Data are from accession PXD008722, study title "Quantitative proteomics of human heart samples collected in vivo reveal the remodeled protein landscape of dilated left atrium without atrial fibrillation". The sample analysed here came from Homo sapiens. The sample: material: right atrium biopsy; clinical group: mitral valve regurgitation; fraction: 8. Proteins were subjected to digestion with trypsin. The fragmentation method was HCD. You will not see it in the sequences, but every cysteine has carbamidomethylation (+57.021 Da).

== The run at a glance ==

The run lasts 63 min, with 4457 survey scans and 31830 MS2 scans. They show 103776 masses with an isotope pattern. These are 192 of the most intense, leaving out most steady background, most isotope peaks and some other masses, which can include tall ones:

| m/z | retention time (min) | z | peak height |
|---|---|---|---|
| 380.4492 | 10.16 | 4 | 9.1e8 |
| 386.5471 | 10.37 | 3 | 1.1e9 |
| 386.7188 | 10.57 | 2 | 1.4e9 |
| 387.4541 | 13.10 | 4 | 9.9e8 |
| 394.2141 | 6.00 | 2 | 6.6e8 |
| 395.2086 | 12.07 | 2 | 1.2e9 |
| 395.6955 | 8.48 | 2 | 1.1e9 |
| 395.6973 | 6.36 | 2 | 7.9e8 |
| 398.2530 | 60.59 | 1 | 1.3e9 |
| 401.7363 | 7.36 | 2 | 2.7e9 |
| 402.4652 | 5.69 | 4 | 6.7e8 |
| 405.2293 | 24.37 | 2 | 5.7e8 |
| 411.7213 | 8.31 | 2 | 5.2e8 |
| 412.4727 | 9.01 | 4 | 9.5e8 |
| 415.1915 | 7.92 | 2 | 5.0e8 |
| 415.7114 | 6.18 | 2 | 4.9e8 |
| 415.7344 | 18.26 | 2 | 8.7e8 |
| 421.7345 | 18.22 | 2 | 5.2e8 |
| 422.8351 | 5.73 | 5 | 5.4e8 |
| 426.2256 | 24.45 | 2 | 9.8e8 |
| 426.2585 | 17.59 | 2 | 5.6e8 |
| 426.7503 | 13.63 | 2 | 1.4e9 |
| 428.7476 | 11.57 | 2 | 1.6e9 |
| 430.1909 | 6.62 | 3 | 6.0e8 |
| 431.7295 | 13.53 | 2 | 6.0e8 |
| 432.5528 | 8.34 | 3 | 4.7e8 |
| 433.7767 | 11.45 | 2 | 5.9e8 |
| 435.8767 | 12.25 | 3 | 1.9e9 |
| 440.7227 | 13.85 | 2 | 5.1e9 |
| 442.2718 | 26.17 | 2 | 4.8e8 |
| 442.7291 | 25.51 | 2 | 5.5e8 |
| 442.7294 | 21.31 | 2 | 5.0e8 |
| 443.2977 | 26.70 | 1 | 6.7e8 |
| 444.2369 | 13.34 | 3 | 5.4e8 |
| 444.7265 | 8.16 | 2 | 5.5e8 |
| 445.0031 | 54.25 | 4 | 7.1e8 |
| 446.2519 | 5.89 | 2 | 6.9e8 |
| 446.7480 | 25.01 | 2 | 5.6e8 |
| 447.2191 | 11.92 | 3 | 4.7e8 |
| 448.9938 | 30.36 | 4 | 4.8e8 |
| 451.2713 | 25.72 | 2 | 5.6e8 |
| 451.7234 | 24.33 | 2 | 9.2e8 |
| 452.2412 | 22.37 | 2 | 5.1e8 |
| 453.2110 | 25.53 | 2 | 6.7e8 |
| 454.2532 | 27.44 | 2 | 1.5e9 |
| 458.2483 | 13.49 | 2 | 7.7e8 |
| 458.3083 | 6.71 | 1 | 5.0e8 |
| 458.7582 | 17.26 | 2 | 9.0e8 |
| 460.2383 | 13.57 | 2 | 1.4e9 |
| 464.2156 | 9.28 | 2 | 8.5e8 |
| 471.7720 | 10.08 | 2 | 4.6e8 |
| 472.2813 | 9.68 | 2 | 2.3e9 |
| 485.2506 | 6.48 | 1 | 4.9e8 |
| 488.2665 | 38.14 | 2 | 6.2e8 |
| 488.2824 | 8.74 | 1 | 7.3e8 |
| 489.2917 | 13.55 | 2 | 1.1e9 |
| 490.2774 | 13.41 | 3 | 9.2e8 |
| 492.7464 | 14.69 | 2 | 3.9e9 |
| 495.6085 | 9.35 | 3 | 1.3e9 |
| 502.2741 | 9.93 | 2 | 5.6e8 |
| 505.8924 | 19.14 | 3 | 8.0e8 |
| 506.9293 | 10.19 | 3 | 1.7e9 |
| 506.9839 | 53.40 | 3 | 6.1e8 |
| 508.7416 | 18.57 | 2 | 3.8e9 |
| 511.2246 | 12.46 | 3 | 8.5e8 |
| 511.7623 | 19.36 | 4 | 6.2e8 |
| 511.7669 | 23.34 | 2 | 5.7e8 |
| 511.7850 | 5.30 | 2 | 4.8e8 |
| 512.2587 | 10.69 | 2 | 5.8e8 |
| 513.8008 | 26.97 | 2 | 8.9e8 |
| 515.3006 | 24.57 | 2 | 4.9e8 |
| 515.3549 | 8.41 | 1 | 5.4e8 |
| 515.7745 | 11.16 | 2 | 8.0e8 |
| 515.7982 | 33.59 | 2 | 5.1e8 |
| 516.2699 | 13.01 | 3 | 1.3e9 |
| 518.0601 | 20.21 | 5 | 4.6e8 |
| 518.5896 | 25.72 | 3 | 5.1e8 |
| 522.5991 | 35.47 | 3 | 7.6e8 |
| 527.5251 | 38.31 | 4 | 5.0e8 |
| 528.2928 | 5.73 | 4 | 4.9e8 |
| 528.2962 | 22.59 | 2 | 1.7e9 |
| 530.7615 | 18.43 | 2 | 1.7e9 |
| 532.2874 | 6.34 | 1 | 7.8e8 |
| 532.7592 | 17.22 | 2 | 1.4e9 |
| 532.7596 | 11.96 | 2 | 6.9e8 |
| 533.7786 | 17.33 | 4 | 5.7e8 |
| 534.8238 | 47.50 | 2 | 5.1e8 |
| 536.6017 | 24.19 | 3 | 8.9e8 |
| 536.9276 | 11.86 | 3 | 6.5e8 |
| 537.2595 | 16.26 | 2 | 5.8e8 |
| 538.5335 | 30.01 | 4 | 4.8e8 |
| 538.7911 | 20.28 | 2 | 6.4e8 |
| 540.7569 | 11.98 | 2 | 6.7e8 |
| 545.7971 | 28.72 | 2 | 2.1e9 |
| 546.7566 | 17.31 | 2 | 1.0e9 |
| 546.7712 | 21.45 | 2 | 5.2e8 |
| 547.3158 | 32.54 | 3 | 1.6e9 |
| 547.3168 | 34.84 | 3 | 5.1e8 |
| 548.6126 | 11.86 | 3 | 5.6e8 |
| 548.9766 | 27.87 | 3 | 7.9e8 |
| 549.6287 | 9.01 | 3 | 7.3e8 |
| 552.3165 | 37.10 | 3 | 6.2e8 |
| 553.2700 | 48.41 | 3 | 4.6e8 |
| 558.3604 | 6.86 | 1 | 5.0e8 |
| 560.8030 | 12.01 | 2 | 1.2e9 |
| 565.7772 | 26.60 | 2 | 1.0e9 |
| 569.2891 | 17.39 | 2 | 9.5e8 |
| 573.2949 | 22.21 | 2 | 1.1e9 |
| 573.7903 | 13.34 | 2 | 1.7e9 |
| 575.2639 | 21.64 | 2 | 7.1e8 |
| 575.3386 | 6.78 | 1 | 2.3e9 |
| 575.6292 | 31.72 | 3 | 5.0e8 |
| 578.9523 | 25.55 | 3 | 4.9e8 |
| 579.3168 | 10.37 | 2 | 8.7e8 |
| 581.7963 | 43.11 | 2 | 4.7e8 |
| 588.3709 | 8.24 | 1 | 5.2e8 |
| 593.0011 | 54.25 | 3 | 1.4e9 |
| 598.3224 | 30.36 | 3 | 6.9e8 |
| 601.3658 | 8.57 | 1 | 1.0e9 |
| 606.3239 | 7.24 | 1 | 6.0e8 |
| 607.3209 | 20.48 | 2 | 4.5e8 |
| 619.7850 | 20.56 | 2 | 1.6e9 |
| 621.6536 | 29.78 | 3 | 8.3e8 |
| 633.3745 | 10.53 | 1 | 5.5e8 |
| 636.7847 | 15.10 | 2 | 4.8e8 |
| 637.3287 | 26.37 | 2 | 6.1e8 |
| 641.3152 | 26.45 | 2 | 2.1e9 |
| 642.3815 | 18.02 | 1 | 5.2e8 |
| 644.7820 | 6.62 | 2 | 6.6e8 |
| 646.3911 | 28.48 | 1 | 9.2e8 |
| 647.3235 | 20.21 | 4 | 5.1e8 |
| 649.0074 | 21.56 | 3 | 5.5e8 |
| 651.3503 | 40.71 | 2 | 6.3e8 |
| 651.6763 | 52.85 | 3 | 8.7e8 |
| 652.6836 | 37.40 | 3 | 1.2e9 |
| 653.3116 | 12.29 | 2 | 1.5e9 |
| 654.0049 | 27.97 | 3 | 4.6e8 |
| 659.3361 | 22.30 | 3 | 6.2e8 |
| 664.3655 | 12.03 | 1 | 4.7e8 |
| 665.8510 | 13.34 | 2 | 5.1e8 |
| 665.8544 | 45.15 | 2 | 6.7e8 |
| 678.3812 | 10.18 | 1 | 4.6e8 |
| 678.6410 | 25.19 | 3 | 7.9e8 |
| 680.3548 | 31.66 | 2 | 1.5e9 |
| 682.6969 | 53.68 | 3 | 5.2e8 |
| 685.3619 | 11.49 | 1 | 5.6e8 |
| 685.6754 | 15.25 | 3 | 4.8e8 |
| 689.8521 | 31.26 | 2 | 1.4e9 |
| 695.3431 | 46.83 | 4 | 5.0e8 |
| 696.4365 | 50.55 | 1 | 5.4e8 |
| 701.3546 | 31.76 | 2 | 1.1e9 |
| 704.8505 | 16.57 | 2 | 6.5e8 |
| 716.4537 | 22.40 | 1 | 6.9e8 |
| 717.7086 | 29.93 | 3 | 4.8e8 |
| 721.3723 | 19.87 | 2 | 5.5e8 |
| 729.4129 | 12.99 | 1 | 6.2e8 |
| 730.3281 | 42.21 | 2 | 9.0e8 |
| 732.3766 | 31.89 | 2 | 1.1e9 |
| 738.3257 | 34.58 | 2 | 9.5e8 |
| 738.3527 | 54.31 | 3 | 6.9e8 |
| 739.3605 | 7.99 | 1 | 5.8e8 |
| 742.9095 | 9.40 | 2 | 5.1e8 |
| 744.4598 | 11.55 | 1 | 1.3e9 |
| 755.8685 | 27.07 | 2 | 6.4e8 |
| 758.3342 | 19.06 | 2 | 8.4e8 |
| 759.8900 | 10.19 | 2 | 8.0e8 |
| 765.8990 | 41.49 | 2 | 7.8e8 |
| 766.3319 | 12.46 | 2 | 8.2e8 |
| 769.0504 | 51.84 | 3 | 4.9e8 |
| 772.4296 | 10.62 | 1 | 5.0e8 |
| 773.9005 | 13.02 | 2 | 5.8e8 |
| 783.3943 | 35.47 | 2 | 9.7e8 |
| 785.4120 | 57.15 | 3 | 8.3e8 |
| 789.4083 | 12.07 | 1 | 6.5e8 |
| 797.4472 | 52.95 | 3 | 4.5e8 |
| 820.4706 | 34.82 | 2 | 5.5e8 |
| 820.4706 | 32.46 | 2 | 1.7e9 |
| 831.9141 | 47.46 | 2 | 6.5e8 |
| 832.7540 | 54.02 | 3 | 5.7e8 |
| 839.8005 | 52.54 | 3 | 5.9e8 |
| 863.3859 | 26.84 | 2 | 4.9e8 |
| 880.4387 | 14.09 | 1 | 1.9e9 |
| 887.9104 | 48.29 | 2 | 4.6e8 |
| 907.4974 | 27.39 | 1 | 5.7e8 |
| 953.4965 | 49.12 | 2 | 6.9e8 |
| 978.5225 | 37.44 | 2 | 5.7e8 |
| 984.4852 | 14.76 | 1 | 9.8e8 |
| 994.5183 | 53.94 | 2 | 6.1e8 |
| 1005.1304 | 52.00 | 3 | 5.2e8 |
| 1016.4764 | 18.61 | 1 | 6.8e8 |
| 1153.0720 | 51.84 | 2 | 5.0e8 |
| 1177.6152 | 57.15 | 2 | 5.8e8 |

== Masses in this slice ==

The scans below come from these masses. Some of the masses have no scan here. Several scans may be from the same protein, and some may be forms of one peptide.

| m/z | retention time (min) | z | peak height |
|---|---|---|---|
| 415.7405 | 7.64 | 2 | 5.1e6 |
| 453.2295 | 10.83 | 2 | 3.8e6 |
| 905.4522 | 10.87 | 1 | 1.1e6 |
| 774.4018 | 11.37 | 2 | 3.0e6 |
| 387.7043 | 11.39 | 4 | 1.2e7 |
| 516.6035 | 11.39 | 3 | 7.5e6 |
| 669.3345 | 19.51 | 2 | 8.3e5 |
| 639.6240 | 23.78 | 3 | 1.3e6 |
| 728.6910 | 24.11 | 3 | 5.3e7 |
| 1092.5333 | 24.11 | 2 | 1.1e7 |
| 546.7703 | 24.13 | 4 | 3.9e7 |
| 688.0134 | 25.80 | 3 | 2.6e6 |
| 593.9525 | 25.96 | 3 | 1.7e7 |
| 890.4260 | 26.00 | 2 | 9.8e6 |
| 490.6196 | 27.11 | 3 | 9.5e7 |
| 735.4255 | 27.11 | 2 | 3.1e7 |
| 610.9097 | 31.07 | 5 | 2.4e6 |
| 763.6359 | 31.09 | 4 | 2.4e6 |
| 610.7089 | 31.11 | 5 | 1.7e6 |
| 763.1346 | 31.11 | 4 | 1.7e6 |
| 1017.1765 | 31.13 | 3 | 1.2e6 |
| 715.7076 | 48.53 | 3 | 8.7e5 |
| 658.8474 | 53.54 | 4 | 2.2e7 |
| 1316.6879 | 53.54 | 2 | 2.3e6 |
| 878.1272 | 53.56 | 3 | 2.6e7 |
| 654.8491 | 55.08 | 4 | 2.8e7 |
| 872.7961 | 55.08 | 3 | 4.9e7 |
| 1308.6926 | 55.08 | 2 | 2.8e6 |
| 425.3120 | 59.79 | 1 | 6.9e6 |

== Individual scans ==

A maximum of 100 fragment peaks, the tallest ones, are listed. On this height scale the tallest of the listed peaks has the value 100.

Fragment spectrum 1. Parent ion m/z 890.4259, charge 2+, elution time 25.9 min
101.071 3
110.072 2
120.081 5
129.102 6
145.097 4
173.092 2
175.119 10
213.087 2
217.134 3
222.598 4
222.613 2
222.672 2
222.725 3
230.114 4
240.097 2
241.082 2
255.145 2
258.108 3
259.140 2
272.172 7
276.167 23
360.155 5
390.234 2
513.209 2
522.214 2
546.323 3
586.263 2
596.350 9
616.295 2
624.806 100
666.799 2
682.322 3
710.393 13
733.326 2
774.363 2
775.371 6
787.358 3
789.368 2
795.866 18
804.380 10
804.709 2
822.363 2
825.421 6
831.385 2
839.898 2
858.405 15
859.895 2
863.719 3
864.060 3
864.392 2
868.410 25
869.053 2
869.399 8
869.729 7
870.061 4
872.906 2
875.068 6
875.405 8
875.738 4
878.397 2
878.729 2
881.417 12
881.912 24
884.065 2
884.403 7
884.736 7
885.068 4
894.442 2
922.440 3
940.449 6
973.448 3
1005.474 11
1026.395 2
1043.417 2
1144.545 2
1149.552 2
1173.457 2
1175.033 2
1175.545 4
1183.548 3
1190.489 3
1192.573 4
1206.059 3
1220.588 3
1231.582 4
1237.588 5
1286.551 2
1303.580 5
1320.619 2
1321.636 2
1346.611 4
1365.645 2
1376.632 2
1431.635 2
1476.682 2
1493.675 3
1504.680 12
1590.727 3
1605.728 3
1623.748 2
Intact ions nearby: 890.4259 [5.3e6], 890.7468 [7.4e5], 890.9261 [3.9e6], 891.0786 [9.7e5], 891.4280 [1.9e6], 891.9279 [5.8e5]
Candidate: TAPFDSRFPNQ[+0.9840]NQTR (confidence 45%); TAPFDSRFPNQNQ[+0.9840]TR (confidence 25%); TAPFDSRFPN[+0.9840]QNQTR (confidence 15%); TAPFDSRFPNQN[+0.9840]QTR (confidence 10%)
Too few site-determining ions to place the modification firmly.
Protein: Cytochrome c oxidase subunit 6B1 (COX6B1, P14854)
Matched peaks (top candidate):
* 624.806 = y10++
* 881.912 = parent-NH3++
* 276.167 = y2
* 795.866 = y13-NH3++
* 858.405 = y7
* 881.417 = parent-H2O++
* 1504.680 = b13
* 1005.474 = y8
* 175.119 = y1
* 804.380 = y13++
* 775.371 = b7
* 120.081 = immonium F
* 360.155 = internal-PFD
* 145.097 = a2
* 230.114 = internal-QT
* 1231.582 = y10-NH3
* 1346.611 = y11-NH3
* 922.440 = b8
* 1590.727 = y13-NH3
* 101.071 = immonium Q
* 1605.728 = b14
* 1493.675 = y12-NH3
* 682.322 = y11++
* 1476.682 = a13
* 173.092 = b2
* 1376.632 = b12
* 839.898 = y14++
* 616.295 = y10-NH3++
* 831.385 = y14-NH3++
* 259.140 = y2-NH3
* 894.442 = a8
* 1144.545 = y9-NH3

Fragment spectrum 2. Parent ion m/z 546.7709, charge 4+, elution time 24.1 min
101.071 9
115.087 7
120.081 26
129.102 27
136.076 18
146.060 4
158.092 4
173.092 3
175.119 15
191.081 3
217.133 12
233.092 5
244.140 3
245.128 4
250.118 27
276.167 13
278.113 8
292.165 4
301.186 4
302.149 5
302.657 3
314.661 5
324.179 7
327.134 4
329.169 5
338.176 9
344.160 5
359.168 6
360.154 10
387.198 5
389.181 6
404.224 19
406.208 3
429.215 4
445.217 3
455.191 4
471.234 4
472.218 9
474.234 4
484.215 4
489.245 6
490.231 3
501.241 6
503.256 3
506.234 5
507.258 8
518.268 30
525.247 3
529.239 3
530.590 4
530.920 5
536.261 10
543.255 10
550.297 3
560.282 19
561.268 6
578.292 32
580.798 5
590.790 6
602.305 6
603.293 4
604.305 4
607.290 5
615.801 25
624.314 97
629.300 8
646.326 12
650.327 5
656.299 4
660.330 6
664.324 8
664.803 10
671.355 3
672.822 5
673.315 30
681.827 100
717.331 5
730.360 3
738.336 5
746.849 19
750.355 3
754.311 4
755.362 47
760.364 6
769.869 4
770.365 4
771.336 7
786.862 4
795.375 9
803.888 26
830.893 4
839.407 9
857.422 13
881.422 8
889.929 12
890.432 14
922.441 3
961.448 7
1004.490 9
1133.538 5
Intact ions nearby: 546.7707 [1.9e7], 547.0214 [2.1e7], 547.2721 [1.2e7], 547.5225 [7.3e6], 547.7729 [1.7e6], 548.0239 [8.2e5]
Candidate: NYKTAPFDSRFPNQNQTR (confidence 99%)
Protein: Cytochrome c oxidase subunit 6B1 (COX6B1, P14854)
Matched peaks:
* 681.827 = y11++
* 624.314 = y10++
* 755.362 = y12++
* 578.292 = b5
* 673.315 = y11-NH3++
* 518.268 = y4
* 250.118 = a2
* 120.081 = immonium F
* 803.888 = y13++
* 615.801 = y10-NH3++
* 404.224 = y3
* 746.849 = y12-NH3++
* 560.282 = b5-H2O
* 136.076 = immonium Y
* 175.119 = y1
* 890.432 = y15++ iso1
* 857.422 = y7
* 276.167 = y2
* 889.929 = y15++
* 646.326 = y5
* 536.261 = y13+++
* 360.154 = internal-PFD
* 472.218 = internal-QNQT
* 101.071 = immonium Q
* 839.407 = y14++
* 795.375 = y13-NH3++
* 1004.490 = y8
* 338.176 = b6++
* 629.300 = y5-NH3
* 278.113 = b2
* 664.324 = b11++
* 507.258 = b4
* 881.422 = y15-NH3++
* 590.790 = b10++
* 389.181 = b3-NH3
* 561.268 = b5-NH3
* 760.364 = y6
* 489.245 = b4-H2O
* 501.241 = y4-NH3
* 359.168 = internal-DSR
* 314.661 = y5-H2O++
* 672.822 = y11-H2O++
* 329.169 = b6-H2O++
* 387.198 = y3-NH3
* 506.234 = internal-FDSR
* 580.798 = y9++
* 429.215 = y7++
* 292.165 = internal-YK
* 830.893 = y14-NH3++
* 301.186 = internal-KTA
* 158.092 = y1-NH3
* 770.365 = b13++ iso1
* 245.128 = b4-H2O++
* 769.869 = b13++
* 750.355 = internal-PFDSRF
* 490.231 = b4-NH3
* 173.092 = internal-TA
* 550.297 = a5
* 406.208 = b3
* 244.140 = internal-SR

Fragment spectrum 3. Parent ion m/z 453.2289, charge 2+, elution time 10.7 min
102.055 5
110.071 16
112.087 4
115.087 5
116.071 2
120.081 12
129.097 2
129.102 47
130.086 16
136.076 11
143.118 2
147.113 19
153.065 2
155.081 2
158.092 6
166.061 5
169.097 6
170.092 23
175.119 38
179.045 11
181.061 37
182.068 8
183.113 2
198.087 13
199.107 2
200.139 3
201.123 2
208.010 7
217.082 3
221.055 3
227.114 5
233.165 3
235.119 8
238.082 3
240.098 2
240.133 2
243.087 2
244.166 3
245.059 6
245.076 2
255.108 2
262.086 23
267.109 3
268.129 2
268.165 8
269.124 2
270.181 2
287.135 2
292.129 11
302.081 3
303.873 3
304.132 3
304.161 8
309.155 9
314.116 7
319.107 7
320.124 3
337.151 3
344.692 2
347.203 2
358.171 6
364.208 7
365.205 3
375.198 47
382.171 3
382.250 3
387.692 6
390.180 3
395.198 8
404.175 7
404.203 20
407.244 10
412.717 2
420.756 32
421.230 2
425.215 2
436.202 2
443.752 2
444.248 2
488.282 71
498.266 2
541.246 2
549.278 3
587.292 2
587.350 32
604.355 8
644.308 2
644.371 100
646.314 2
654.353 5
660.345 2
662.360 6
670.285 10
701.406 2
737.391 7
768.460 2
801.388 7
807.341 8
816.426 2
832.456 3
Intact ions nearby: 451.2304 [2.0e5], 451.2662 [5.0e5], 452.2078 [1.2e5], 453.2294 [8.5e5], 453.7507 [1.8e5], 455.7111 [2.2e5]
Candidate: NM[+15.9949]GVIAER (confidence 99%)
Protein: Anoctamin-6 (ANO6, Q4KMQ2)
Matched peaks:
* 644.371 = y6
* 488.282 = y4
* 375.198 = y3
* 175.119 = y1
* 587.350 = y5
* 262.086 = b2
* 198.087 = b2-CH4SO
* 304.161 = y2
* 319.107 = b3
* 158.092 = y1-NH3
* 358.171 = y3-NH3
* 387.692 = y7-NH3++
* 245.059 = b2-NH3
* 102.055 = immonium E
* 112.087 = immonium R-NH3
* 304.132 = internal-M[+15.9949]GV
* 302.081 = b3-NH3
* 270.181 = internal-GVI
* 255.108 = b3-CH4SO
* 287.135 = y2-NH3
* 421.230 = parent-CH4SO++

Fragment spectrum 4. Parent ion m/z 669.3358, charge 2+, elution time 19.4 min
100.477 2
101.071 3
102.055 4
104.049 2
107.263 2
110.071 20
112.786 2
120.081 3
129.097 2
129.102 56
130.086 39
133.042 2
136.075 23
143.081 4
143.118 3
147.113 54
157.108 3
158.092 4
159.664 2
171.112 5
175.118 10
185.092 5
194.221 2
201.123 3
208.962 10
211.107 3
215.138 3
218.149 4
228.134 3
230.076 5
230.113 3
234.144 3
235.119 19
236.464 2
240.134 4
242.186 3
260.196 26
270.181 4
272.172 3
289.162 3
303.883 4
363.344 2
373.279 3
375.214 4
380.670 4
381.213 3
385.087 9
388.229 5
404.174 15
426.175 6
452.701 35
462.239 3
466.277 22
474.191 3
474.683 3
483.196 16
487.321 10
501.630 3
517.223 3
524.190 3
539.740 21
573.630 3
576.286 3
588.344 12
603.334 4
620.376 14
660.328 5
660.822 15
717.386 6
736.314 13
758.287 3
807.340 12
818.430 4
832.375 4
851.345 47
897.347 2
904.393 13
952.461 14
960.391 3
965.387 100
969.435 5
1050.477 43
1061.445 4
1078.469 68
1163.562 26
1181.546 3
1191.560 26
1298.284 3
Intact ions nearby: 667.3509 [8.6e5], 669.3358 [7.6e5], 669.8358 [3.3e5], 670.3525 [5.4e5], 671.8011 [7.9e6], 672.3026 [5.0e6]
Candidate: RFASGGCDNLIK (confidence 99%)
Protein: Protein SEC13 homolog (SEC13, P55735)
Matched peaks:
* 965.387 = b9
* 1078.469 = b10
* 129.102 = y1-H2O
* 147.113 = y1
* 851.345 = b8
* 1050.477 = a10
* 130.086 = y1-NH3
* 260.196 = y2
* 1191.560 = b11
* 1163.562 = y11-H2O
* 539.740 = b10++
* 483.196 = b9++
* 660.822 = parent-NH3++
* 736.314 = b7
* 487.321 = y4
* 426.175 = b8++
* 660.328 = parent-H2O++
* 230.076 = internal-DN
* 1061.445 = b10-NH3
* 375.214 = b3
* 373.279 = y3
* 228.134 = internal-NL
* 474.191 = b9-H2O++
* 242.186 = y2-H2O
* 474.683 = b9-NH3++
* 1181.546 = y11
* 462.239 = b4
* 576.286 = b6
* 120.081 = immonium F
* 133.042 = immonium C(cam)

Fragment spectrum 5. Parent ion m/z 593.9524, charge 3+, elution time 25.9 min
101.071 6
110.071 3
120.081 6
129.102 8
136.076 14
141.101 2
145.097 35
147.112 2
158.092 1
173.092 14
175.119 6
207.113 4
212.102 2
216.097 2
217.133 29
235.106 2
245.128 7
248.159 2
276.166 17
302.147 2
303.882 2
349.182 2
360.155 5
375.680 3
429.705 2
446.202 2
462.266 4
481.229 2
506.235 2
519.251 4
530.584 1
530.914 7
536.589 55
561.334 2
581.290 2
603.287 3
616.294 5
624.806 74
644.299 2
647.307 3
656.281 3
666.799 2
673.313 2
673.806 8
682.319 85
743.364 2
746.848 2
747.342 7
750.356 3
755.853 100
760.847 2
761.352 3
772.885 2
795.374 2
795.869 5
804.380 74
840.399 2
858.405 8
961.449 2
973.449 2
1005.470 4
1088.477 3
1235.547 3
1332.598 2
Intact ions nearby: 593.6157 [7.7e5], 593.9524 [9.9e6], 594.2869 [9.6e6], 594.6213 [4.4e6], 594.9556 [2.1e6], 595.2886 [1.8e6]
Candidate: TAPFDSRFPNQNQ[+0.9840]TR (confidence 65%); TAPFDSRFPNQN[+0.9840]QTR (confidence 30%)
Too few site-determining ions to place the modification firmly.
Protein: Cytochrome c oxidase subunit 6B1 (COX6B1, P14854)
Matched peaks (top candidate):
* 755.853 = y12++
* 682.319 = y11++
* 624.806 = y10++
* 804.380 = y13++
* 536.589 = y13+++
* 145.097 = a2
* 217.133 = internal-PF-CO
* 276.166 = y2
* 173.092 = b2
* 858.405 = y7
* 673.806 = y11-NH3++
* 747.342 = y12-NH3++
* 245.128 = internal-PF
* 101.071 = immonium Q
* 120.081 = immonium F
* 175.119 = y1
* 795.869 = y13-NH3++
* 616.294 = y10-NH3++
* 360.155 = internal-PFD
* 519.251 = y4
* 1005.470 = y8
* 647.307 = y5
* 761.352 = y6
* 750.356 = internal-PFDSRF
* 603.287 = internal-PFDSR
* 429.705 = y7++
* 581.290 = y9++
* 840.399 = y7-H2O
* 673.313 = y11-H2O++
* 795.374 = y13-H2O++
* 746.848 = y12-H2O++
* 506.235 = internal-FDSR
* 212.102 = internal-PN
* 158.092 = y1-NH3

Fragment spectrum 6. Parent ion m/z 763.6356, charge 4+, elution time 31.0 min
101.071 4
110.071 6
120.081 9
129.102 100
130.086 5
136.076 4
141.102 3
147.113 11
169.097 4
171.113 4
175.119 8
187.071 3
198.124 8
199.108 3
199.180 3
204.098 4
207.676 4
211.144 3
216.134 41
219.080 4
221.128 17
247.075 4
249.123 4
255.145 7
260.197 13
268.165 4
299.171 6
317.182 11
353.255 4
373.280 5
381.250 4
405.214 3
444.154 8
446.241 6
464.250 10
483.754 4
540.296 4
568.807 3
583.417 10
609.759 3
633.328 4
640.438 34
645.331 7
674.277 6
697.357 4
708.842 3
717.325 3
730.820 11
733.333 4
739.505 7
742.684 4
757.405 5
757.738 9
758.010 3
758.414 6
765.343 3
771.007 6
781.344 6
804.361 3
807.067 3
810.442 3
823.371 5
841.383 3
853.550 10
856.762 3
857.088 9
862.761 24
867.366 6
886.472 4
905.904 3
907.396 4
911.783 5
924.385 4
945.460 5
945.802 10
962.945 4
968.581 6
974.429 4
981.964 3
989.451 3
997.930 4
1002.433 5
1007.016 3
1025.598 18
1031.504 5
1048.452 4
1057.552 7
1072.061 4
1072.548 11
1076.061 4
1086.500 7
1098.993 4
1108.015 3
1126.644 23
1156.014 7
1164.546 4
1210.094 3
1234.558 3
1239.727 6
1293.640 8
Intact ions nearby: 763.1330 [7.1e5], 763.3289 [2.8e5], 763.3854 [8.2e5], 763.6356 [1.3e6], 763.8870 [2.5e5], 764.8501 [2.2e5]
Candidate: SKTFPACDGSHNKHNELTGDNVGPLILK with an M+2 precursor (confidence 99%)
Protein: CDGSH iron-sulfur domain-containing protein 2 (CISD2, Q8N5K1)
Matched peaks:
* 129.102 = y1-H2O
* 216.134 = b2
* 640.438 = y6
* 862.761 = y24+++
* 1126.644 = y11
* 1025.598 = y10
* 221.128 = internal-TF-CO
* 260.197 = y2
* 147.113 = y1
* 317.182 = b3
* 945.802 = y26+++ iso1
* 583.417 = y5
* 464.250 = b4
* 853.550 = y8
* 120.081 = immonium F
* 444.154 = internal-PACD
* 198.124 = b2-H2O
* 1293.640 = y24++
* 739.505 = y7
* 1156.014 = b21++
* 110.071 = immonium H
* 1239.727 = y12
* 299.171 = b3-H2O
* 968.581 = y9
* 446.241 = b4-H2O
* 771.007 = b21+++
* 911.783 = y25+++
* 945.460 = y26+++
* 373.280 = y3
* 130.086 = y1-NH3
* 1072.061 = y20++
* 381.250 = internal-GPLI
* 249.123 = internal-TF
* 907.396 = b8
* 268.165 = internal-GPL
* 169.097 = internal-PA
* 1098.993 = b20++
* 199.108 = b2-NH3
* 211.144 = internal-PL
* 141.102 = internal-PA-CO
* 810.442 = y15++
* 841.383 = b15++
* 905.904 = b16++

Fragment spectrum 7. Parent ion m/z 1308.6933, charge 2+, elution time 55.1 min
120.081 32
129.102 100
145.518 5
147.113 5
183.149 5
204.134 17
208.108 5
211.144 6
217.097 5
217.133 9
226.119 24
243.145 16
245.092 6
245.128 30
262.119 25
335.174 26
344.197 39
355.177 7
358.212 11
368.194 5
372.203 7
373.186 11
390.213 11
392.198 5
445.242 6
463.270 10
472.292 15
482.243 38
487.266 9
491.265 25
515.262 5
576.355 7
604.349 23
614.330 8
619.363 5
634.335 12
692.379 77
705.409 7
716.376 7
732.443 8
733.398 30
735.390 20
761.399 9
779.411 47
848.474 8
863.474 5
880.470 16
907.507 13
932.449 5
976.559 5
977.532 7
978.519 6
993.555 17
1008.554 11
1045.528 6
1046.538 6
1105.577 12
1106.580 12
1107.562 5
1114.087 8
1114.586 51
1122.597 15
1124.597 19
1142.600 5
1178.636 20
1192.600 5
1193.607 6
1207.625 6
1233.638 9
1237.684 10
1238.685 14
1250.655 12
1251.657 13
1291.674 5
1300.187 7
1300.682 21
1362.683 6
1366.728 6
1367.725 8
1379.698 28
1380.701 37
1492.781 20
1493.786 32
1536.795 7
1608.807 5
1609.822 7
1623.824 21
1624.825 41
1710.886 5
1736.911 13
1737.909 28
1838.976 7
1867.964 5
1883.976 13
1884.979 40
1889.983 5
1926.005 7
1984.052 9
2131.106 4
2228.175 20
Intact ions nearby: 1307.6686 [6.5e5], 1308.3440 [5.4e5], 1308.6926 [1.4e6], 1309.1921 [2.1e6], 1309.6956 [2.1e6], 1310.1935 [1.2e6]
Candidate: FNKPFVFLMIEQNTKSPLFMGK (confidence 99%)
Protein: Alpha-1-antitrypsin (SERPINA1, P01009)
Matched peaks:
* 129.102 = y1-H2O
* 692.379 = y6
* 779.411 = y7
* 1624.825 = y14 iso1
* 344.197 = internal-PFV
* 482.243 = y4
* 1380.701 = y12 iso1
* 120.081 = immonium F
* 1493.786 = y13 iso1
* 245.128 = internal-PF
* 733.398 = b6
* 1379.698 = y12
* 335.174 = y3
* 491.265 = internal-PFVF
* 262.119 = b2
* 604.349 = internal-PFVFL
* 1623.824 = y14
* 1300.682 = parent-NH3++ iso1
* 1492.781 = y13
* 735.390 = internal-PFVFLM
* 1124.597 = b9
* 204.134 = y2
* 993.555 = b8
* 880.470 = b7
* 243.145 = internal-NK
* 472.292 = internal-KPFV
* 1122.597 = y10
* 1238.685 = b10 iso1
* 1883.976 = y16
* 907.507 = y8
* 1736.911 = y15
* 1251.657 = y11 iso1
* 1106.580 = b9-H2O
* 634.335 = b5
* 1250.655 = y11
* 1105.577 = y10-NH3
* 1008.554 = y9
* 373.186 = b3-NH3
* 390.213 = b3
* 358.212 = internal-PLF
* 1237.684 = b10
* 761.399 = y7-H2O
* 487.266 = b4
* 1233.638 = y11-NH3
* 217.133 = internal-PF-CO
* 1114.087 = y19++
* 1367.725 = b11 iso1
* 372.203 = b3-H2O
* 705.409 = a6
* 1300.187 = parent-NH3++
* 716.376 = b6-NH3
* 211.144 = internal-PL
* 245.092 = b2-NH3
* 1362.683 = y12-NH3
* 445.242 = internal-SPLF
* 1366.728 = b11
* 183.149 = internal-PL-CO
* 147.113 = y1
* 1107.562 = b9-NH3
* 392.198 = internal-FLM

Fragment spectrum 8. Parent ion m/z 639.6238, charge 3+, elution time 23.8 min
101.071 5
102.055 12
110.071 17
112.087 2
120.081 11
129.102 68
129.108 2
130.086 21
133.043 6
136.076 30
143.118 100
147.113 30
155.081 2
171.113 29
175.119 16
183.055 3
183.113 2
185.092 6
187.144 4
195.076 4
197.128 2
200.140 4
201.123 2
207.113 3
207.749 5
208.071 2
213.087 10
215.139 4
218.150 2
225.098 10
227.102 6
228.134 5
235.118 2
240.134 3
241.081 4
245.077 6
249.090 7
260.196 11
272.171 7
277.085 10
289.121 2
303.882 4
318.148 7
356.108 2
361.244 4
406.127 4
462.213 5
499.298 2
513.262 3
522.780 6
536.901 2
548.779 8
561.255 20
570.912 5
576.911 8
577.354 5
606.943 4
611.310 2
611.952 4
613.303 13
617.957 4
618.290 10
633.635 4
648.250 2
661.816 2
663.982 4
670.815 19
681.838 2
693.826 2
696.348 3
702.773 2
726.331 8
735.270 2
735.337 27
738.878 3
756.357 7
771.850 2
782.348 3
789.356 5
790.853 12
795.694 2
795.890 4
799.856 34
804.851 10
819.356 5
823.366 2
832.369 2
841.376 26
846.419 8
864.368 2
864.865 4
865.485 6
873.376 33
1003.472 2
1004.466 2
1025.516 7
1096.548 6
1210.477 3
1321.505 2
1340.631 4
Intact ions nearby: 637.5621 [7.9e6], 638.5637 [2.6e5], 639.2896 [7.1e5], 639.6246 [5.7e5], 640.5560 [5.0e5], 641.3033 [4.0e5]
Candidate: GIM[+15.9949]EEDEACGRQYTLK with an M+1 precursor (confidence 99%)
Protein: Junction plakoglobin (JUP, P14923)
Matched peaks:
* 143.118 = a2
* 129.102 = y1-H2O
* 799.856 = y13++
* 873.376 = y14++
* 136.076 = immonium Y
* 147.113 = y1
* 171.113 = b2
* 735.337 = y12++
* 841.376 = y14-CH4SO++
* 130.086 = y1-NH3
* 670.815 = y11++
* 613.303 = y10++
* 102.055 = immonium E
* 790.853 = y13-H2O++
* 260.196 = y2
* 277.085 = internal-M[+15.9949]E
* 618.290 = parent-CH4SO+++ iso1
* 726.331 = y12-H2O++
* 548.779 = y9++
* 249.090 = internal-M[+15.9949]E-CO
* 1025.516 = y8
* 318.148 = b3
* 133.043 = immonium C(cam)
* 865.485 = y7
* 1096.548 = y9
* 245.077 = internal-ED
* 101.071 = immonium Q
* 187.144 = internal-TL-CO
* 1340.631 = y11
* 617.957 = parent-CH4SO+++
* 406.127 = internal-M[+15.9949]EE
* 864.865 = y14-NH3++
* 215.139 = internal-TL
* 361.244 = y3
* 513.262 = y8++
* 864.368 = y14-H2O++
* 197.128 = internal-TL-H2O
* 112.087 = immonium R-NH3
* 661.816 = y11-H2O++

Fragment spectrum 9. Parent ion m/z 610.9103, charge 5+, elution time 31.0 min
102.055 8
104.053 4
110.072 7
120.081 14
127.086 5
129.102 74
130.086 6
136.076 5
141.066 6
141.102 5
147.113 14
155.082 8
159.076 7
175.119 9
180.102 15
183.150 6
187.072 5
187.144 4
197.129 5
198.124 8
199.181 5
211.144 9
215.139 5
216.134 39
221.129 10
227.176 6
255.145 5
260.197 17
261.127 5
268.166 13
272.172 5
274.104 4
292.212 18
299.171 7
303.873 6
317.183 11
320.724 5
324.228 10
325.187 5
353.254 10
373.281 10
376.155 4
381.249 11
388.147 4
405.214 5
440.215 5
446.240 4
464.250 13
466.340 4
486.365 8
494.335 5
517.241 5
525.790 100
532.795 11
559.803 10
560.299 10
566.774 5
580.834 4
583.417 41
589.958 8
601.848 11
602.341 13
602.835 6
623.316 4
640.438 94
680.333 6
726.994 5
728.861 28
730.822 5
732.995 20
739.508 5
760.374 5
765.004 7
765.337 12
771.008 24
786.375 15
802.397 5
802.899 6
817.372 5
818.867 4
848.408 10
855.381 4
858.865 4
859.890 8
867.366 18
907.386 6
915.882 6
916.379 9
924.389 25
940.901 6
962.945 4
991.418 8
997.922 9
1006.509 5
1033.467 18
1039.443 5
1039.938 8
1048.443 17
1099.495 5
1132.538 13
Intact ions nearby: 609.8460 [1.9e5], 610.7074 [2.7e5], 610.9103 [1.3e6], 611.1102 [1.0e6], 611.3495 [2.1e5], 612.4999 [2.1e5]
Candidate: SKTFPACDGSHNKHNELTGDNVGPLILK with an M+1 precursor (confidence 85%)
Protein: CDGSH iron-sulfur domain-containing protein 2 (CISD2, Q8N5K1)
Matched peaks:
* 640.438 = y6
* 129.102 = y1-H2O
* 583.417 = y5
* 216.134 = b2
* 771.008 = b21+++
* 732.995 = b20+++
* 292.212 = y5++
* 260.197 = y2
* 120.081 = immonium F
* 147.113 = y1
* 464.250 = b4
* 268.166 = internal-GPL
* 381.249 = internal-GPLI
* 317.183 = b3
* 373.281 = y3
* 324.228 = internal-PLI
* 486.365 = y4
* 198.124 = b2-H2O
* 102.055 = immonium E
* 110.072 = immonium H
* 299.171 = b3-H2O
* 130.086 = y1-NH3
* 739.508 = y7
* 320.724 = y6++
* 274.104 = internal-TGD
* 446.240 = b4-H2O
* 187.144 = y3++
* 388.147 = internal-TGDN

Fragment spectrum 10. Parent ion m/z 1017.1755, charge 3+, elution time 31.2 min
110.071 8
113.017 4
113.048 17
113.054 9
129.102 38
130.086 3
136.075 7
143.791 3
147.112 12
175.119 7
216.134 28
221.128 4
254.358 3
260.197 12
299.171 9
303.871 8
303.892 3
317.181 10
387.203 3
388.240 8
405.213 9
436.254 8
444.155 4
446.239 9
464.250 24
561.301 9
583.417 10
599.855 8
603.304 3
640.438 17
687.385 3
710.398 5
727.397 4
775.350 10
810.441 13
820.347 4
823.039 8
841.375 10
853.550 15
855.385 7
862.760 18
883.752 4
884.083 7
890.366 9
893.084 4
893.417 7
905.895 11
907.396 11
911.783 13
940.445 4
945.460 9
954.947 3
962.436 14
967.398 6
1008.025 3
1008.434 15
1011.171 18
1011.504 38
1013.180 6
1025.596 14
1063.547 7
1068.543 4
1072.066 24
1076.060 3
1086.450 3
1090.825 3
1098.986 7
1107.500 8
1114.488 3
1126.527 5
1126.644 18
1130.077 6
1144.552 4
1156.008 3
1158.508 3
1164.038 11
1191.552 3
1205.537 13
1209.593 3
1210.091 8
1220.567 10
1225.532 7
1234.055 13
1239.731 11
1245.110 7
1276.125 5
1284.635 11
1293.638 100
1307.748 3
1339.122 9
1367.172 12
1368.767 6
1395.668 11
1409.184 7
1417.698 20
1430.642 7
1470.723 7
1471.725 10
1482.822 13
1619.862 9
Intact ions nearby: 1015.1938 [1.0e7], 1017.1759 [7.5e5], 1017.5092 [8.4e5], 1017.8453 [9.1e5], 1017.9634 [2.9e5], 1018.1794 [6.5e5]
Candidate: SKTFPACDGSHNKHNELTGDNVGPLILK (confidence 99%)
Protein: CDGSH iron-sulfur domain-containing protein 2 (CISD2, Q8N5K1)
Matched peaks:
* 1293.638 = y24++
* 1011.504 = parent-NH3+++
* 129.102 = y1-H2O
* 216.134 = b2
* 464.250 = b4
* 1072.066 = y20++
* 1417.698 = y26++
* 1126.644 = y11
* 1011.171 = parent-H2O+++
* 640.438 = y6
* 853.550 = y8
* 962.436 = b17++
* 1025.596 = y10
* 1482.822 = y14
* 810.441 = y15++
* 1234.055 = b23++
* 1205.537 = b22++
* 911.783 = y25+++
* 260.197 = y2
* 147.112 = y1
* 1367.172 = y25++
* 905.895 = b16++
* 1239.731 = y12
* 1395.668 = b26++
* 1284.635 = y24-H2O++
* 907.396 = b8
* 841.375 = b15++
* 583.417 = y5
* 317.181 = b3
* 775.350 = b7-NH3
* 299.171 = b3-H2O
* 561.301 = b5
* 945.460 = y26+++
* 890.366 = b8-NH3
* 1339.122 = b25++
* 1619.862 = y15
* 446.239 = b4-H2O
* 110.071 = immonium H
* 436.254 = a4
* 1210.091 = y22++ iso1
* 1409.184 = y26-NH3++
* 1430.642 = b13
* 1063.547 = y20-NH3++
* 1245.110 = y23++
* 1225.532 = b23-NH3++
* 1098.986 = b20++
* 1368.767 = y13
* 444.155 = internal-PACD
* 130.086 = y1-NH3
* 1156.008 = b21++
* 1209.593 = y22++

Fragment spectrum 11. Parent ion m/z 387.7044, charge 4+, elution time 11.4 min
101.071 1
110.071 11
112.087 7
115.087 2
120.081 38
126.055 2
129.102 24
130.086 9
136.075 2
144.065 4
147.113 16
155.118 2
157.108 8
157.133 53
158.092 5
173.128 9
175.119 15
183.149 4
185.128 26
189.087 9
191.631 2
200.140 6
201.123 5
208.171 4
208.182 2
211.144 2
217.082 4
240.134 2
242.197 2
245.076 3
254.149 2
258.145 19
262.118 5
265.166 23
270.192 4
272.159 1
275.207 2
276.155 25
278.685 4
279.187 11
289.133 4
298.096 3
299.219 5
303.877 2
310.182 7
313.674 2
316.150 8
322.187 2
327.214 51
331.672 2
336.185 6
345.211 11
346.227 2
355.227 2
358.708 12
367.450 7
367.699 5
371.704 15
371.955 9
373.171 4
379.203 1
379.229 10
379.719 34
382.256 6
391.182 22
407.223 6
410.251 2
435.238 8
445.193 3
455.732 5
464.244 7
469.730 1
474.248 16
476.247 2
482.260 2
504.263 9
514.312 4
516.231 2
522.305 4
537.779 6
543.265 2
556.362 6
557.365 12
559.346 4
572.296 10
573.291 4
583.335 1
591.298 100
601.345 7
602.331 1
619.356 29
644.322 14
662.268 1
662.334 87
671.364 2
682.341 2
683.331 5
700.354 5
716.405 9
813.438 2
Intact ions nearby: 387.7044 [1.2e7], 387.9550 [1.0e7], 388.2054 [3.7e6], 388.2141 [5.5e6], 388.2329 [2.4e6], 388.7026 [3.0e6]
Candidate: RLGM[+15.9949]FNIQHCKK (confidence 99%)
Protein: Alpha-1-antitrypsin (SERPINA1, P01009)
Matched peaks:
* 327.214 = b3
* 120.081 = immonium F
* 129.102 = y1-H2O
* 474.248 = b4
* 147.113 = y1
* 371.704 = parent-CH4SO++++
* 110.071 = immonium H
* 572.296 = y4
* 130.086 = y1-NH3
* 371.955 = parent-CH4SO++++ iso1
* 435.238 = y3
* 464.244 = y7++
* 112.087 = immonium R-NH3
* 537.779 = y8++
* 407.223 = y6++
* 299.219 = a3
* 683.331 = y5-NH3
* 700.354 = y5
* 455.732 = y7-NH3++
* 270.192 = b2
* 410.251 = b4-CH4SO
* 671.364 = b6-CH4SO
* 813.438 = y6
* 242.197 = a2
* 275.207 = y2
* 101.071 = immonium Q

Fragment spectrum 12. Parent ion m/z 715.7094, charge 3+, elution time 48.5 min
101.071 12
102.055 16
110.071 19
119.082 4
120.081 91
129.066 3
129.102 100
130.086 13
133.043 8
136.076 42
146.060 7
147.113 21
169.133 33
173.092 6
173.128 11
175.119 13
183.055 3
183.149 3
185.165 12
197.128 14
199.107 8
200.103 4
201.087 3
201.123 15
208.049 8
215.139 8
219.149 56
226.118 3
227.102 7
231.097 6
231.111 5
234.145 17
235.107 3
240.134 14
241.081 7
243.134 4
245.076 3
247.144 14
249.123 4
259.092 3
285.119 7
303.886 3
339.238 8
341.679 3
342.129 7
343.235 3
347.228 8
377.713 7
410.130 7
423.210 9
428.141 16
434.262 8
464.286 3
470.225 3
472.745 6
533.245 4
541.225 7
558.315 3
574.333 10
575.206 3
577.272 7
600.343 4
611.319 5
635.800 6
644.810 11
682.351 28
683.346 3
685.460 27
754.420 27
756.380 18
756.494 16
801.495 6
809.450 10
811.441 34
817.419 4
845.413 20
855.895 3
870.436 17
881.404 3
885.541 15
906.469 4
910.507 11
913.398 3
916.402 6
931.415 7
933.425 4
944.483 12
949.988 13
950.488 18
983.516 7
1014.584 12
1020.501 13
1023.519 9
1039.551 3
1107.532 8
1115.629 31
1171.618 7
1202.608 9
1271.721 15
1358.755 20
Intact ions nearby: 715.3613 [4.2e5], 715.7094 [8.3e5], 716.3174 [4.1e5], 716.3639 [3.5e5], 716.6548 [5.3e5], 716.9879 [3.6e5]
Candidate: VFSN[-17.0265]GADLSGVTEEAPLKLSK (confidence 70%)
Protein: Alpha-1-antitrypsin (SERPINA1, P01009), if the peptide is right
Matched peaks:
* 129.102 = y1-H2O
* 120.081 = immonium F
* 219.149 = a2
* 1115.629 = y10
* 685.460 = y6
* 147.113 = y1
* 1358.755 = y13
* 950.488 = y19++ iso1
* 234.145 = y2
* 756.494 = y7
* 102.055 = immonium E
* 1271.721 = y12
* 885.541 = y8
* 247.144 = b2
* 949.988 = y19++
* 130.086 = y1-NH3
* 1014.584 = y9
* 1023.519 = y20++
* 347.228 = y3
* 339.238 = internal-PLK
* 931.415 = b10
* 906.469 = y18++
* 343.235 = y6++
* 558.315 = y10++
* 913.398 = b10-H2O

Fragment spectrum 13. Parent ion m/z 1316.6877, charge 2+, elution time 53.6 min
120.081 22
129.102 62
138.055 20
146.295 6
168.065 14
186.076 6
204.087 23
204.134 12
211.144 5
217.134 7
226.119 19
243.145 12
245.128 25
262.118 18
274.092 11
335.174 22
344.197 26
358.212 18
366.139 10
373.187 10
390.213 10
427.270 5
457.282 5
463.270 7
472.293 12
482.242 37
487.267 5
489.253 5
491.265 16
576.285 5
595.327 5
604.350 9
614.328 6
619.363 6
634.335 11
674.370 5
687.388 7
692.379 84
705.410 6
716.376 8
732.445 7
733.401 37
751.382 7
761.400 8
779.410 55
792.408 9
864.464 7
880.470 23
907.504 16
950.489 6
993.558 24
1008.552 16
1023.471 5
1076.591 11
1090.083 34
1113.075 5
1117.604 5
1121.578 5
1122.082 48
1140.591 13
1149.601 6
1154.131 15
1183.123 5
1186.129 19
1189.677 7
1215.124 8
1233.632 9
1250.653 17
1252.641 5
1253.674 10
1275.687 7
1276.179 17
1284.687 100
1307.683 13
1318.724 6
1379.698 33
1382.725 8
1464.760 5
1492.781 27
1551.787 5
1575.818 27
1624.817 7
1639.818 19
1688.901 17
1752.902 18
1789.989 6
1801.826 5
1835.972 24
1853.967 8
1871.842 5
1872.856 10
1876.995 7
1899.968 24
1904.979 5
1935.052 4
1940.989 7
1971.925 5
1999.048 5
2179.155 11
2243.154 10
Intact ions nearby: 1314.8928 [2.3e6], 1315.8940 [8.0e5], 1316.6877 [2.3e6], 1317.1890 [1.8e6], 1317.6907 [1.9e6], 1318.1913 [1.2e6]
Against scan 7, this peptide measures about 15.99 Da heavier. The peaks in common include that scan's y4, y6, y7, y8, y9, y11, y12 and y13. Shifted by that mass: scan 7's b9 to 1140.591, b10 to 1253.674, b11 to 1382.725, y14 to 1639.818, y15 to 1752.902.
Candidate: FNKPFVFLM[+15.9949]IEQNTKSPLFMGK (confidence 99%)
Protein: Alpha-1-antitrypsin (SERPINA1, P01009)
Matched peaks:
* 1284.687 = parent-CH4SO++
* 692.379 = y6
* 129.102 = y1-H2O
* 779.410 = y7
* 1122.082 = y19++
* 482.242 = y4
* 733.401 = b6
* 1090.083 = y19-CH4SO++
* 1379.698 = y12
* 1492.781 = y13
* 1575.818 = y14-CH4SO
* 344.197 = internal-PFV
* 245.128 = internal-PF
* 993.558 = b8
* 1835.972 = y16-CH4SO
* 1899.968 = y16
* 880.470 = b7
* 335.174 = y3
* 120.081 = immonium F
* 1186.129 = y20++
* 1639.818 = y14
* 262.118 = b2
* 358.212 = internal-PLF
* 1752.902 = y15
* 1688.901 = y15-CH4SO
* 1250.653 = y11
* 491.265 = internal-PFVF
* 1008.552 = y9
* 907.504 = y8
* 1154.131 = y20-CH4SO++
* 1307.683 = parent-H2O++
* 1140.591 = b9
* 472.293 = internal-KPFV
* 204.134 = y2
* 243.145 = internal-NK
* 2179.155 = y19-CH4SO
* 634.335 = b5
* 1076.591 = b9-CH4SO
* 373.187 = b3-NH3
* 1253.674 = b10
* 2243.154 = y19
* 390.213 = b3
* 604.350 = internal-PFVFL
* 1233.632 = y11-NH3
* 761.400 = y7-H2O
* 1215.124 = b20++
* 1853.967 = b15
* 716.376 = b6-NH3
* 1382.725 = b11
* 751.382 = internal-PFVFLM[+15.9949]
* 1189.677 = b10-CH4SO
* 1624.817 = b13
* 1876.995 = b16-CH4SO
* 217.134 = internal-PF-CO
* 1940.989 = b16
* 705.410 = a6
* 1149.601 = b19++
* 950.489 = y16++
* 1318.724 = b11-CH4SO
* 595.327 = y5
* 1999.048 = y17
* 1113.075 = y19-H2O++
* 489.253 = internal-PLFM
* 211.144 = internal-PL
* 487.267 = b4

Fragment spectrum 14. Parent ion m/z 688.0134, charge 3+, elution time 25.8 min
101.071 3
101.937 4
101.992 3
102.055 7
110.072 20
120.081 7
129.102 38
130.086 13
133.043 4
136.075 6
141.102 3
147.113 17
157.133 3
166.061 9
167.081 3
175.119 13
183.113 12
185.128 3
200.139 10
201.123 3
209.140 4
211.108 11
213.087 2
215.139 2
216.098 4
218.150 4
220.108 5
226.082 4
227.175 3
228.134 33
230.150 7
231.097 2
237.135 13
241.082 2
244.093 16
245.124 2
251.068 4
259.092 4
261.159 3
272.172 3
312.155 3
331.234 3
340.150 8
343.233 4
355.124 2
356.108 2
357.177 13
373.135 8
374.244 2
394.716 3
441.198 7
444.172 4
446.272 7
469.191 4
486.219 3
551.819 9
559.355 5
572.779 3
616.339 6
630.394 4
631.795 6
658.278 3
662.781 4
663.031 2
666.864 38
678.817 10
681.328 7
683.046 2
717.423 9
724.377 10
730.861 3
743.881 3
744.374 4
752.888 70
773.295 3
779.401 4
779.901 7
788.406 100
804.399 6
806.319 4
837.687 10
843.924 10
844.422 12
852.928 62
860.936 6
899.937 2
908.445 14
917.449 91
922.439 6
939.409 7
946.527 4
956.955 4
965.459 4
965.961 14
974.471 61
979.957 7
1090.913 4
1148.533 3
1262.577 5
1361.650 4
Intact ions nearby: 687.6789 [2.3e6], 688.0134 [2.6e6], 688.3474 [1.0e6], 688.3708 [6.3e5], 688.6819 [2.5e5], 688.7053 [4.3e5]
Candidate: INEEAGDTERTQSALALSR with an M+1 precursor (confidence 99%)
Protein: Unconventional myosin-XVIIIb (MYO18B, Q8IUG5)
Matched peaks:
* 788.406 = y15++
* 917.449 = y17++
* 752.888 = y14++
* 852.928 = y16++
* 974.471 = y18++
* 666.864 = y12++
* 228.134 = b2
* 244.093 = internal-NE
* 908.445 = y17-H2O++
* 965.961 = y18-NH3++
* 357.177 = b3
* 175.119 = y1
* 844.422 = y16-NH3++
* 183.113 = internal-LS-H2O
* 211.108 = b2-NH3
* 724.377 = y13++
* 843.924 = y16-H2O++
* 200.139 = a2
* 551.819 = y10++
* 717.423 = y7
* 340.150 = b3-NH3
* 373.135 = internal-NEE
* 779.901 = y15-NH3++
* 102.055 = immonium E
* 446.272 = y4
* 616.339 = y11++
* 559.355 = y5
* 965.459 = y18-H2O++
* 946.527 = y9
* 469.191 = b4-NH3
* 216.098 = internal-QS
* 226.082 = internal-NE-H2O
* 779.401 = y15-H2O++
* 444.172 = internal-NEEA
* 259.092 = internal-EE
* 630.394 = y6
* 744.374 = y14-NH3++
* 185.128 = internal-AL
* 743.881 = y14-H2O++
* 157.133 = internal-AL-CO
* 201.123 = internal-LS
* 101.071 = immonium Q
* 486.219 = b4
* 355.124 = internal-NEE-H2O
* 245.124 = y2-NH3
* 231.097 = internal-TE
* 241.082 = internal-EE-H2O
* 213.087 = internal-TE-H2O

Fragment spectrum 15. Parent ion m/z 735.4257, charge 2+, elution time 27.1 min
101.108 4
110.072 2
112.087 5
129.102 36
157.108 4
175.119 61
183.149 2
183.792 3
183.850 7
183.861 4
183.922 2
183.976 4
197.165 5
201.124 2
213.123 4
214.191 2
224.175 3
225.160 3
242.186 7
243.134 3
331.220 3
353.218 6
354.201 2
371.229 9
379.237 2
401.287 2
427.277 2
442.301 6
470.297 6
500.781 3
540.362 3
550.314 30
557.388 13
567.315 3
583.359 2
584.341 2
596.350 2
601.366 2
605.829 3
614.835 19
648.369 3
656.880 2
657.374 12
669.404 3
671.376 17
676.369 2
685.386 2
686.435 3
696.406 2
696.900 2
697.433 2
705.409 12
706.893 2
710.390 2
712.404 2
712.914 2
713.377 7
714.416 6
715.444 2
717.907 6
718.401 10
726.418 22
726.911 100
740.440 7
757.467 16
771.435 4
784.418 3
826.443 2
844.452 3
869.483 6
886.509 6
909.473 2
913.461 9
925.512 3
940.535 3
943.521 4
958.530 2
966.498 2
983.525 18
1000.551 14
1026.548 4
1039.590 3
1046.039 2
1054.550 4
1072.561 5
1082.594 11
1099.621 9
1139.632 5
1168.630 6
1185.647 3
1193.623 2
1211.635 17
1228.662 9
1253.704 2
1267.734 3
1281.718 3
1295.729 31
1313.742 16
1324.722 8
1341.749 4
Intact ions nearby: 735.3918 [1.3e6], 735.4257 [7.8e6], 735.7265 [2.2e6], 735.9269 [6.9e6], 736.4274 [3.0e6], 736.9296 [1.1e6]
Candidate: KLEVNEAELLRR (confidence 99%)
Protein: Caveolae-associated protein 1 (CAVIN1, Q6NZI2)
Matched peaks:
* 726.911 = parent-NH3++
* 175.119 = y1
* 1295.729 = b11
* 550.314 = y9++
* 726.418 = parent-H2O++
* 614.835 = y10++
* 983.525 = y8-NH3
* 671.376 = y11++
* 1211.635 = y10-NH3
* 757.467 = y6
* 1000.551 = y8
* 557.388 = y4
* 1082.594 = y9-NH3
* 371.229 = b3
* 913.461 = b8
* 1228.662 = y10
* 1099.621 = y9
* 1324.722 = y11-NH3
* 740.440 = y6-NH3
* 713.377 = b6
* 242.186 = b2
* 353.218 = b3-H2O
* 869.483 = y7-NH3
* 470.297 = b4
* 886.509 = y7
* 442.301 = a4
* 112.087 = immonium R-NH3
* 1139.632 = b10
* 157.108 = y1-H2O
* 1026.548 = b9
* 101.108 = a1
* 1341.749 = y11
* 648.369 = b11++
* 540.362 = y4-NH3
* 669.404 = y5-NH3
* 243.134 = internal-LE
* 605.829 = y10-H2O++
* 331.220 = y2
* 784.418 = b7
* 1267.734 = a11
* 224.175 = b2-H2O
* 686.435 = y5
* 500.781 = y8++
* 567.315 = b5-NH3
* 225.160 = b2-NH3
* 427.277 = y3-NH3
* 214.191 = a2
* 685.386 = a6
* 354.201 = b3-NH3
* 584.341 = b5
* 379.237 = y6++

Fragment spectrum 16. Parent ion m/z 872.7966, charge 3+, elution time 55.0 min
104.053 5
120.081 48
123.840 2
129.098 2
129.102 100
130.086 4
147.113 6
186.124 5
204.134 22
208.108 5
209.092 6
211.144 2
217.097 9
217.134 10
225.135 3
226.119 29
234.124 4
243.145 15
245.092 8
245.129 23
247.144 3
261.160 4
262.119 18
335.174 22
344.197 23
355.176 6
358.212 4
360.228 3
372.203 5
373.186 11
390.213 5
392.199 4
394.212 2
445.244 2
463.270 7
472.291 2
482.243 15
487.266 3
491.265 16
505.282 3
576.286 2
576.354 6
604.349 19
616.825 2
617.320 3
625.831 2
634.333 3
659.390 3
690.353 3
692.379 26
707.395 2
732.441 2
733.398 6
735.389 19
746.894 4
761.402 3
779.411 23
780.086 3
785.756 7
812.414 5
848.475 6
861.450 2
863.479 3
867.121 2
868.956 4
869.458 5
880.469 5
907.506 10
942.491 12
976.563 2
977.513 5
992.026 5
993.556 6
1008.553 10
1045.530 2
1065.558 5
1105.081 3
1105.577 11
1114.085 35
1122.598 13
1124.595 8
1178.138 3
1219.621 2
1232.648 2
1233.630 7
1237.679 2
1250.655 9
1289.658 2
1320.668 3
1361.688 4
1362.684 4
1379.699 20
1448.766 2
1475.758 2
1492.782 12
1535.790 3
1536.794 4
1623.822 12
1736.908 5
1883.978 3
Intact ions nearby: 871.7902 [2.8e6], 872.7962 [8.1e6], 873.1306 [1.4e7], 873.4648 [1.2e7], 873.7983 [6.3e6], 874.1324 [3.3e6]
Same neutral mass as scan 7, at another charge and at about the same time. Recurring here: scan 7's y10, y11, y12, y13, y14, y15, y16 and y19++.
Candidate: FNKPFVFLMIEQNTKSPLFMGK (confidence 99%)
Protein: Alpha-1-antitrypsin (SERPINA1, P01009)
Matched peaks:
* 129.102 = y1-H2O
* 120.081 = immonium F
* 1114.085 = y19++
* 692.379 = y6
* 779.411 = y7
* 245.129 = internal-PF
* 344.197 = internal-PFV
* 204.134 = y2
* 335.174 = y3
* 1379.699 = y12
* 735.389 = internal-PFVFLM
* 604.349 = internal-PFVFL
* 262.119 = b2
* 491.265 = internal-PFVF
* 243.145 = internal-NK
* 482.243 = y4
* 1122.598 = y10
* 1492.782 = y13
* 942.491 = y16++
* 1623.822 = y14
* 1105.577 = y10-NH3
* 373.186 = b3-NH3
* 1008.553 = y9
* 907.506 = y8
* 217.134 = internal-PF-CO
* 1250.655 = y11
* 245.092 = b2-NH3
* 1124.595 = b9
* 1233.630 = y11-NH3
* 785.756 = y20+++
* 993.556 = b8
* 147.113 = y1
* 733.398 = b6
* 812.414 = y14++
* 372.203 = b3-H2O
* 992.026 = y17++
* 869.458 = y15++ iso1
* 880.469 = b7
* 390.213 = b3
* 104.053 = immonium M
* 1065.558 = y18++
* 1736.908 = y15
* 186.124 = y2-H2O
* 234.124 = a2
* 868.956 = y15++
* 392.199 = internal-FLM
* 746.894 = y13++
* 1362.684 = y12-H2O iso1
* 358.212 = internal-LMI
* 261.160 = internal-FL
* 1361.688 = y12-H2O
* 130.086 = y1-NH3
* 1105.081 = y19-H2O++
* 1178.138 = y20++
* 505.282 = internal-FLMI
* 247.144 = internal-FV
* 690.353 = y12++
* 761.402 = y7-H2O
* 634.333 = b5
* 487.266 = b4
* 1883.978 = y16
* 360.228 = internal-VFL
* 472.291 = internal-KPFV
* 867.121 = parent-NH3+++
* 625.831 = y11++
* 1475.758 = y13-NH3
* 394.212 = internal-FVF
* 211.144 = internal-PL
* 1237.679 = b10
* 616.825 = y11-H2O++
* 445.244 = internal-SPLF
* 1232.648 = y11-H2O

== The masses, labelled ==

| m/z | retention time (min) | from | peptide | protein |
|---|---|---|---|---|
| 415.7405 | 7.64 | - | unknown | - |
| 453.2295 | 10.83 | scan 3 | NM[+15.9949]GVIAER | ANO6 |
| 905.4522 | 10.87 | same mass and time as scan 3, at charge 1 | NM[+15.9949]GVIAER | ANO6 |
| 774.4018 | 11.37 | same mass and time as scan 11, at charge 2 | RLGM[+15.9949]FNIQHCKK | SERPINA1 |
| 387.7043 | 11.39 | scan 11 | RLGM[+15.9949]FNIQHCKK | SERPINA1 |
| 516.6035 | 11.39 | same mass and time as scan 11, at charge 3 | RLGM[+15.9949]FNIQHCKK | SERPINA1 |
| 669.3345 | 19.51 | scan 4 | RFASGGCDNLIK | SEC13 |
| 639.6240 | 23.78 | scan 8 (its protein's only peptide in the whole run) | GIM[+15.9949]EEDEACGRQYTLK with an M+1 precursor | JUP (rests on one peptide) |
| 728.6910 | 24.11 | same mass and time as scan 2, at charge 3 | NYKTAPFDSRFPNQNQTR | COX6B1 |
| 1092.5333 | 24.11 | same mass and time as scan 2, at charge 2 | NYKTAPFDSRFPNQNQTR | COX6B1 |
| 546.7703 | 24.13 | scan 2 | NYKTAPFDSRFPNQNQTR | COX6B1 |
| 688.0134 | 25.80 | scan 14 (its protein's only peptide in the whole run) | INEEAGDTERTQSALALSR with an M+1 precursor | MYO18B (rests on one peptide) |
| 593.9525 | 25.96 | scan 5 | TAPFDSRFPNQNQ[+0.9840]TR (site uncertain) | COX6B1 |
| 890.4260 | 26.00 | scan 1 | TAPFDSRFPNQ[+0.9840]NQTR (site uncertain) | COX6B1 |
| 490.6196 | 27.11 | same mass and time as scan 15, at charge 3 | KLEVNEAELLRR | CAVIN1 |
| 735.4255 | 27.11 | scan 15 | KLEVNEAELLRR | CAVIN1 |
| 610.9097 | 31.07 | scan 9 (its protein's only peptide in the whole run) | SKTFPACDGSHNKHNELTGDNVGPLILK with an M+1 precursor | CISD2 (rests on one peptide) |
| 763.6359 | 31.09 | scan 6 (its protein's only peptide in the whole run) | SKTFPACDGSHNKHNELTGDNVGPLILK with an M+2 precursor | CISD2 (rests on one peptide) |
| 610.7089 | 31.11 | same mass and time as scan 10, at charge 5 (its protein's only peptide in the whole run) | SKTFPACDGSHNKHNELTGDNVGPLILK | CISD2 (rests on one peptide) |
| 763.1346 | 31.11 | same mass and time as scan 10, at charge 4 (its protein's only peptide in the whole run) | SKTFPACDGSHNKHNELTGDNVGPLILK | CISD2 (rests on one peptide) |
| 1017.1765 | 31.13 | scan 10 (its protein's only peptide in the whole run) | SKTFPACDGSHNKHNELTGDNVGPLILK | CISD2 (rests on one peptide) |
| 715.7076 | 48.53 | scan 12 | VFSN[-17.0265]GADLSGVTEEAPLKLSK (uncertain) | SERPINA1, if the peptide is right |
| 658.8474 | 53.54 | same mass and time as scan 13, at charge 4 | FNKPFVFLM[+15.9949]IEQNTKSPLFMGK | SERPINA1 |
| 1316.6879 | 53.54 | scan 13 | FNKPFVFLM[+15.9949]IEQNTKSPLFMGK | SERPINA1 |
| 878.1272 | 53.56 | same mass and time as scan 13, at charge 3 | FNKPFVFLM[+15.9949]IEQNTKSPLFMGK | SERPINA1 |
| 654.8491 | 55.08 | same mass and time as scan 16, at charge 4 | FNKPFVFLMIEQNTKSPLFMGK | SERPINA1 |
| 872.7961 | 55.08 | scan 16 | FNKPFVFLMIEQNTKSPLFMGK | SERPINA1 |
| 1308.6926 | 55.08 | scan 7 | FNKPFVFLMIEQNTKSPLFMGK | SERPINA1 |
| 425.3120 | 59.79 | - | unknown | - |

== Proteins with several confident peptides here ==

- Scans 1, 2 and 5: 2 peptides of Cytochrome c oxidase subunit 6B1 (COX6B1, P14854). These scans cover residues 11-28 of its 86 residues.
- Scans 7, 11, 13 and 16: 2 peptides of Alpha-1-antitrypsin (SERPINA1, P01009). These scans cover residues 247-258 and 390-411 of its 418 residues. Scan 12 may belong here too.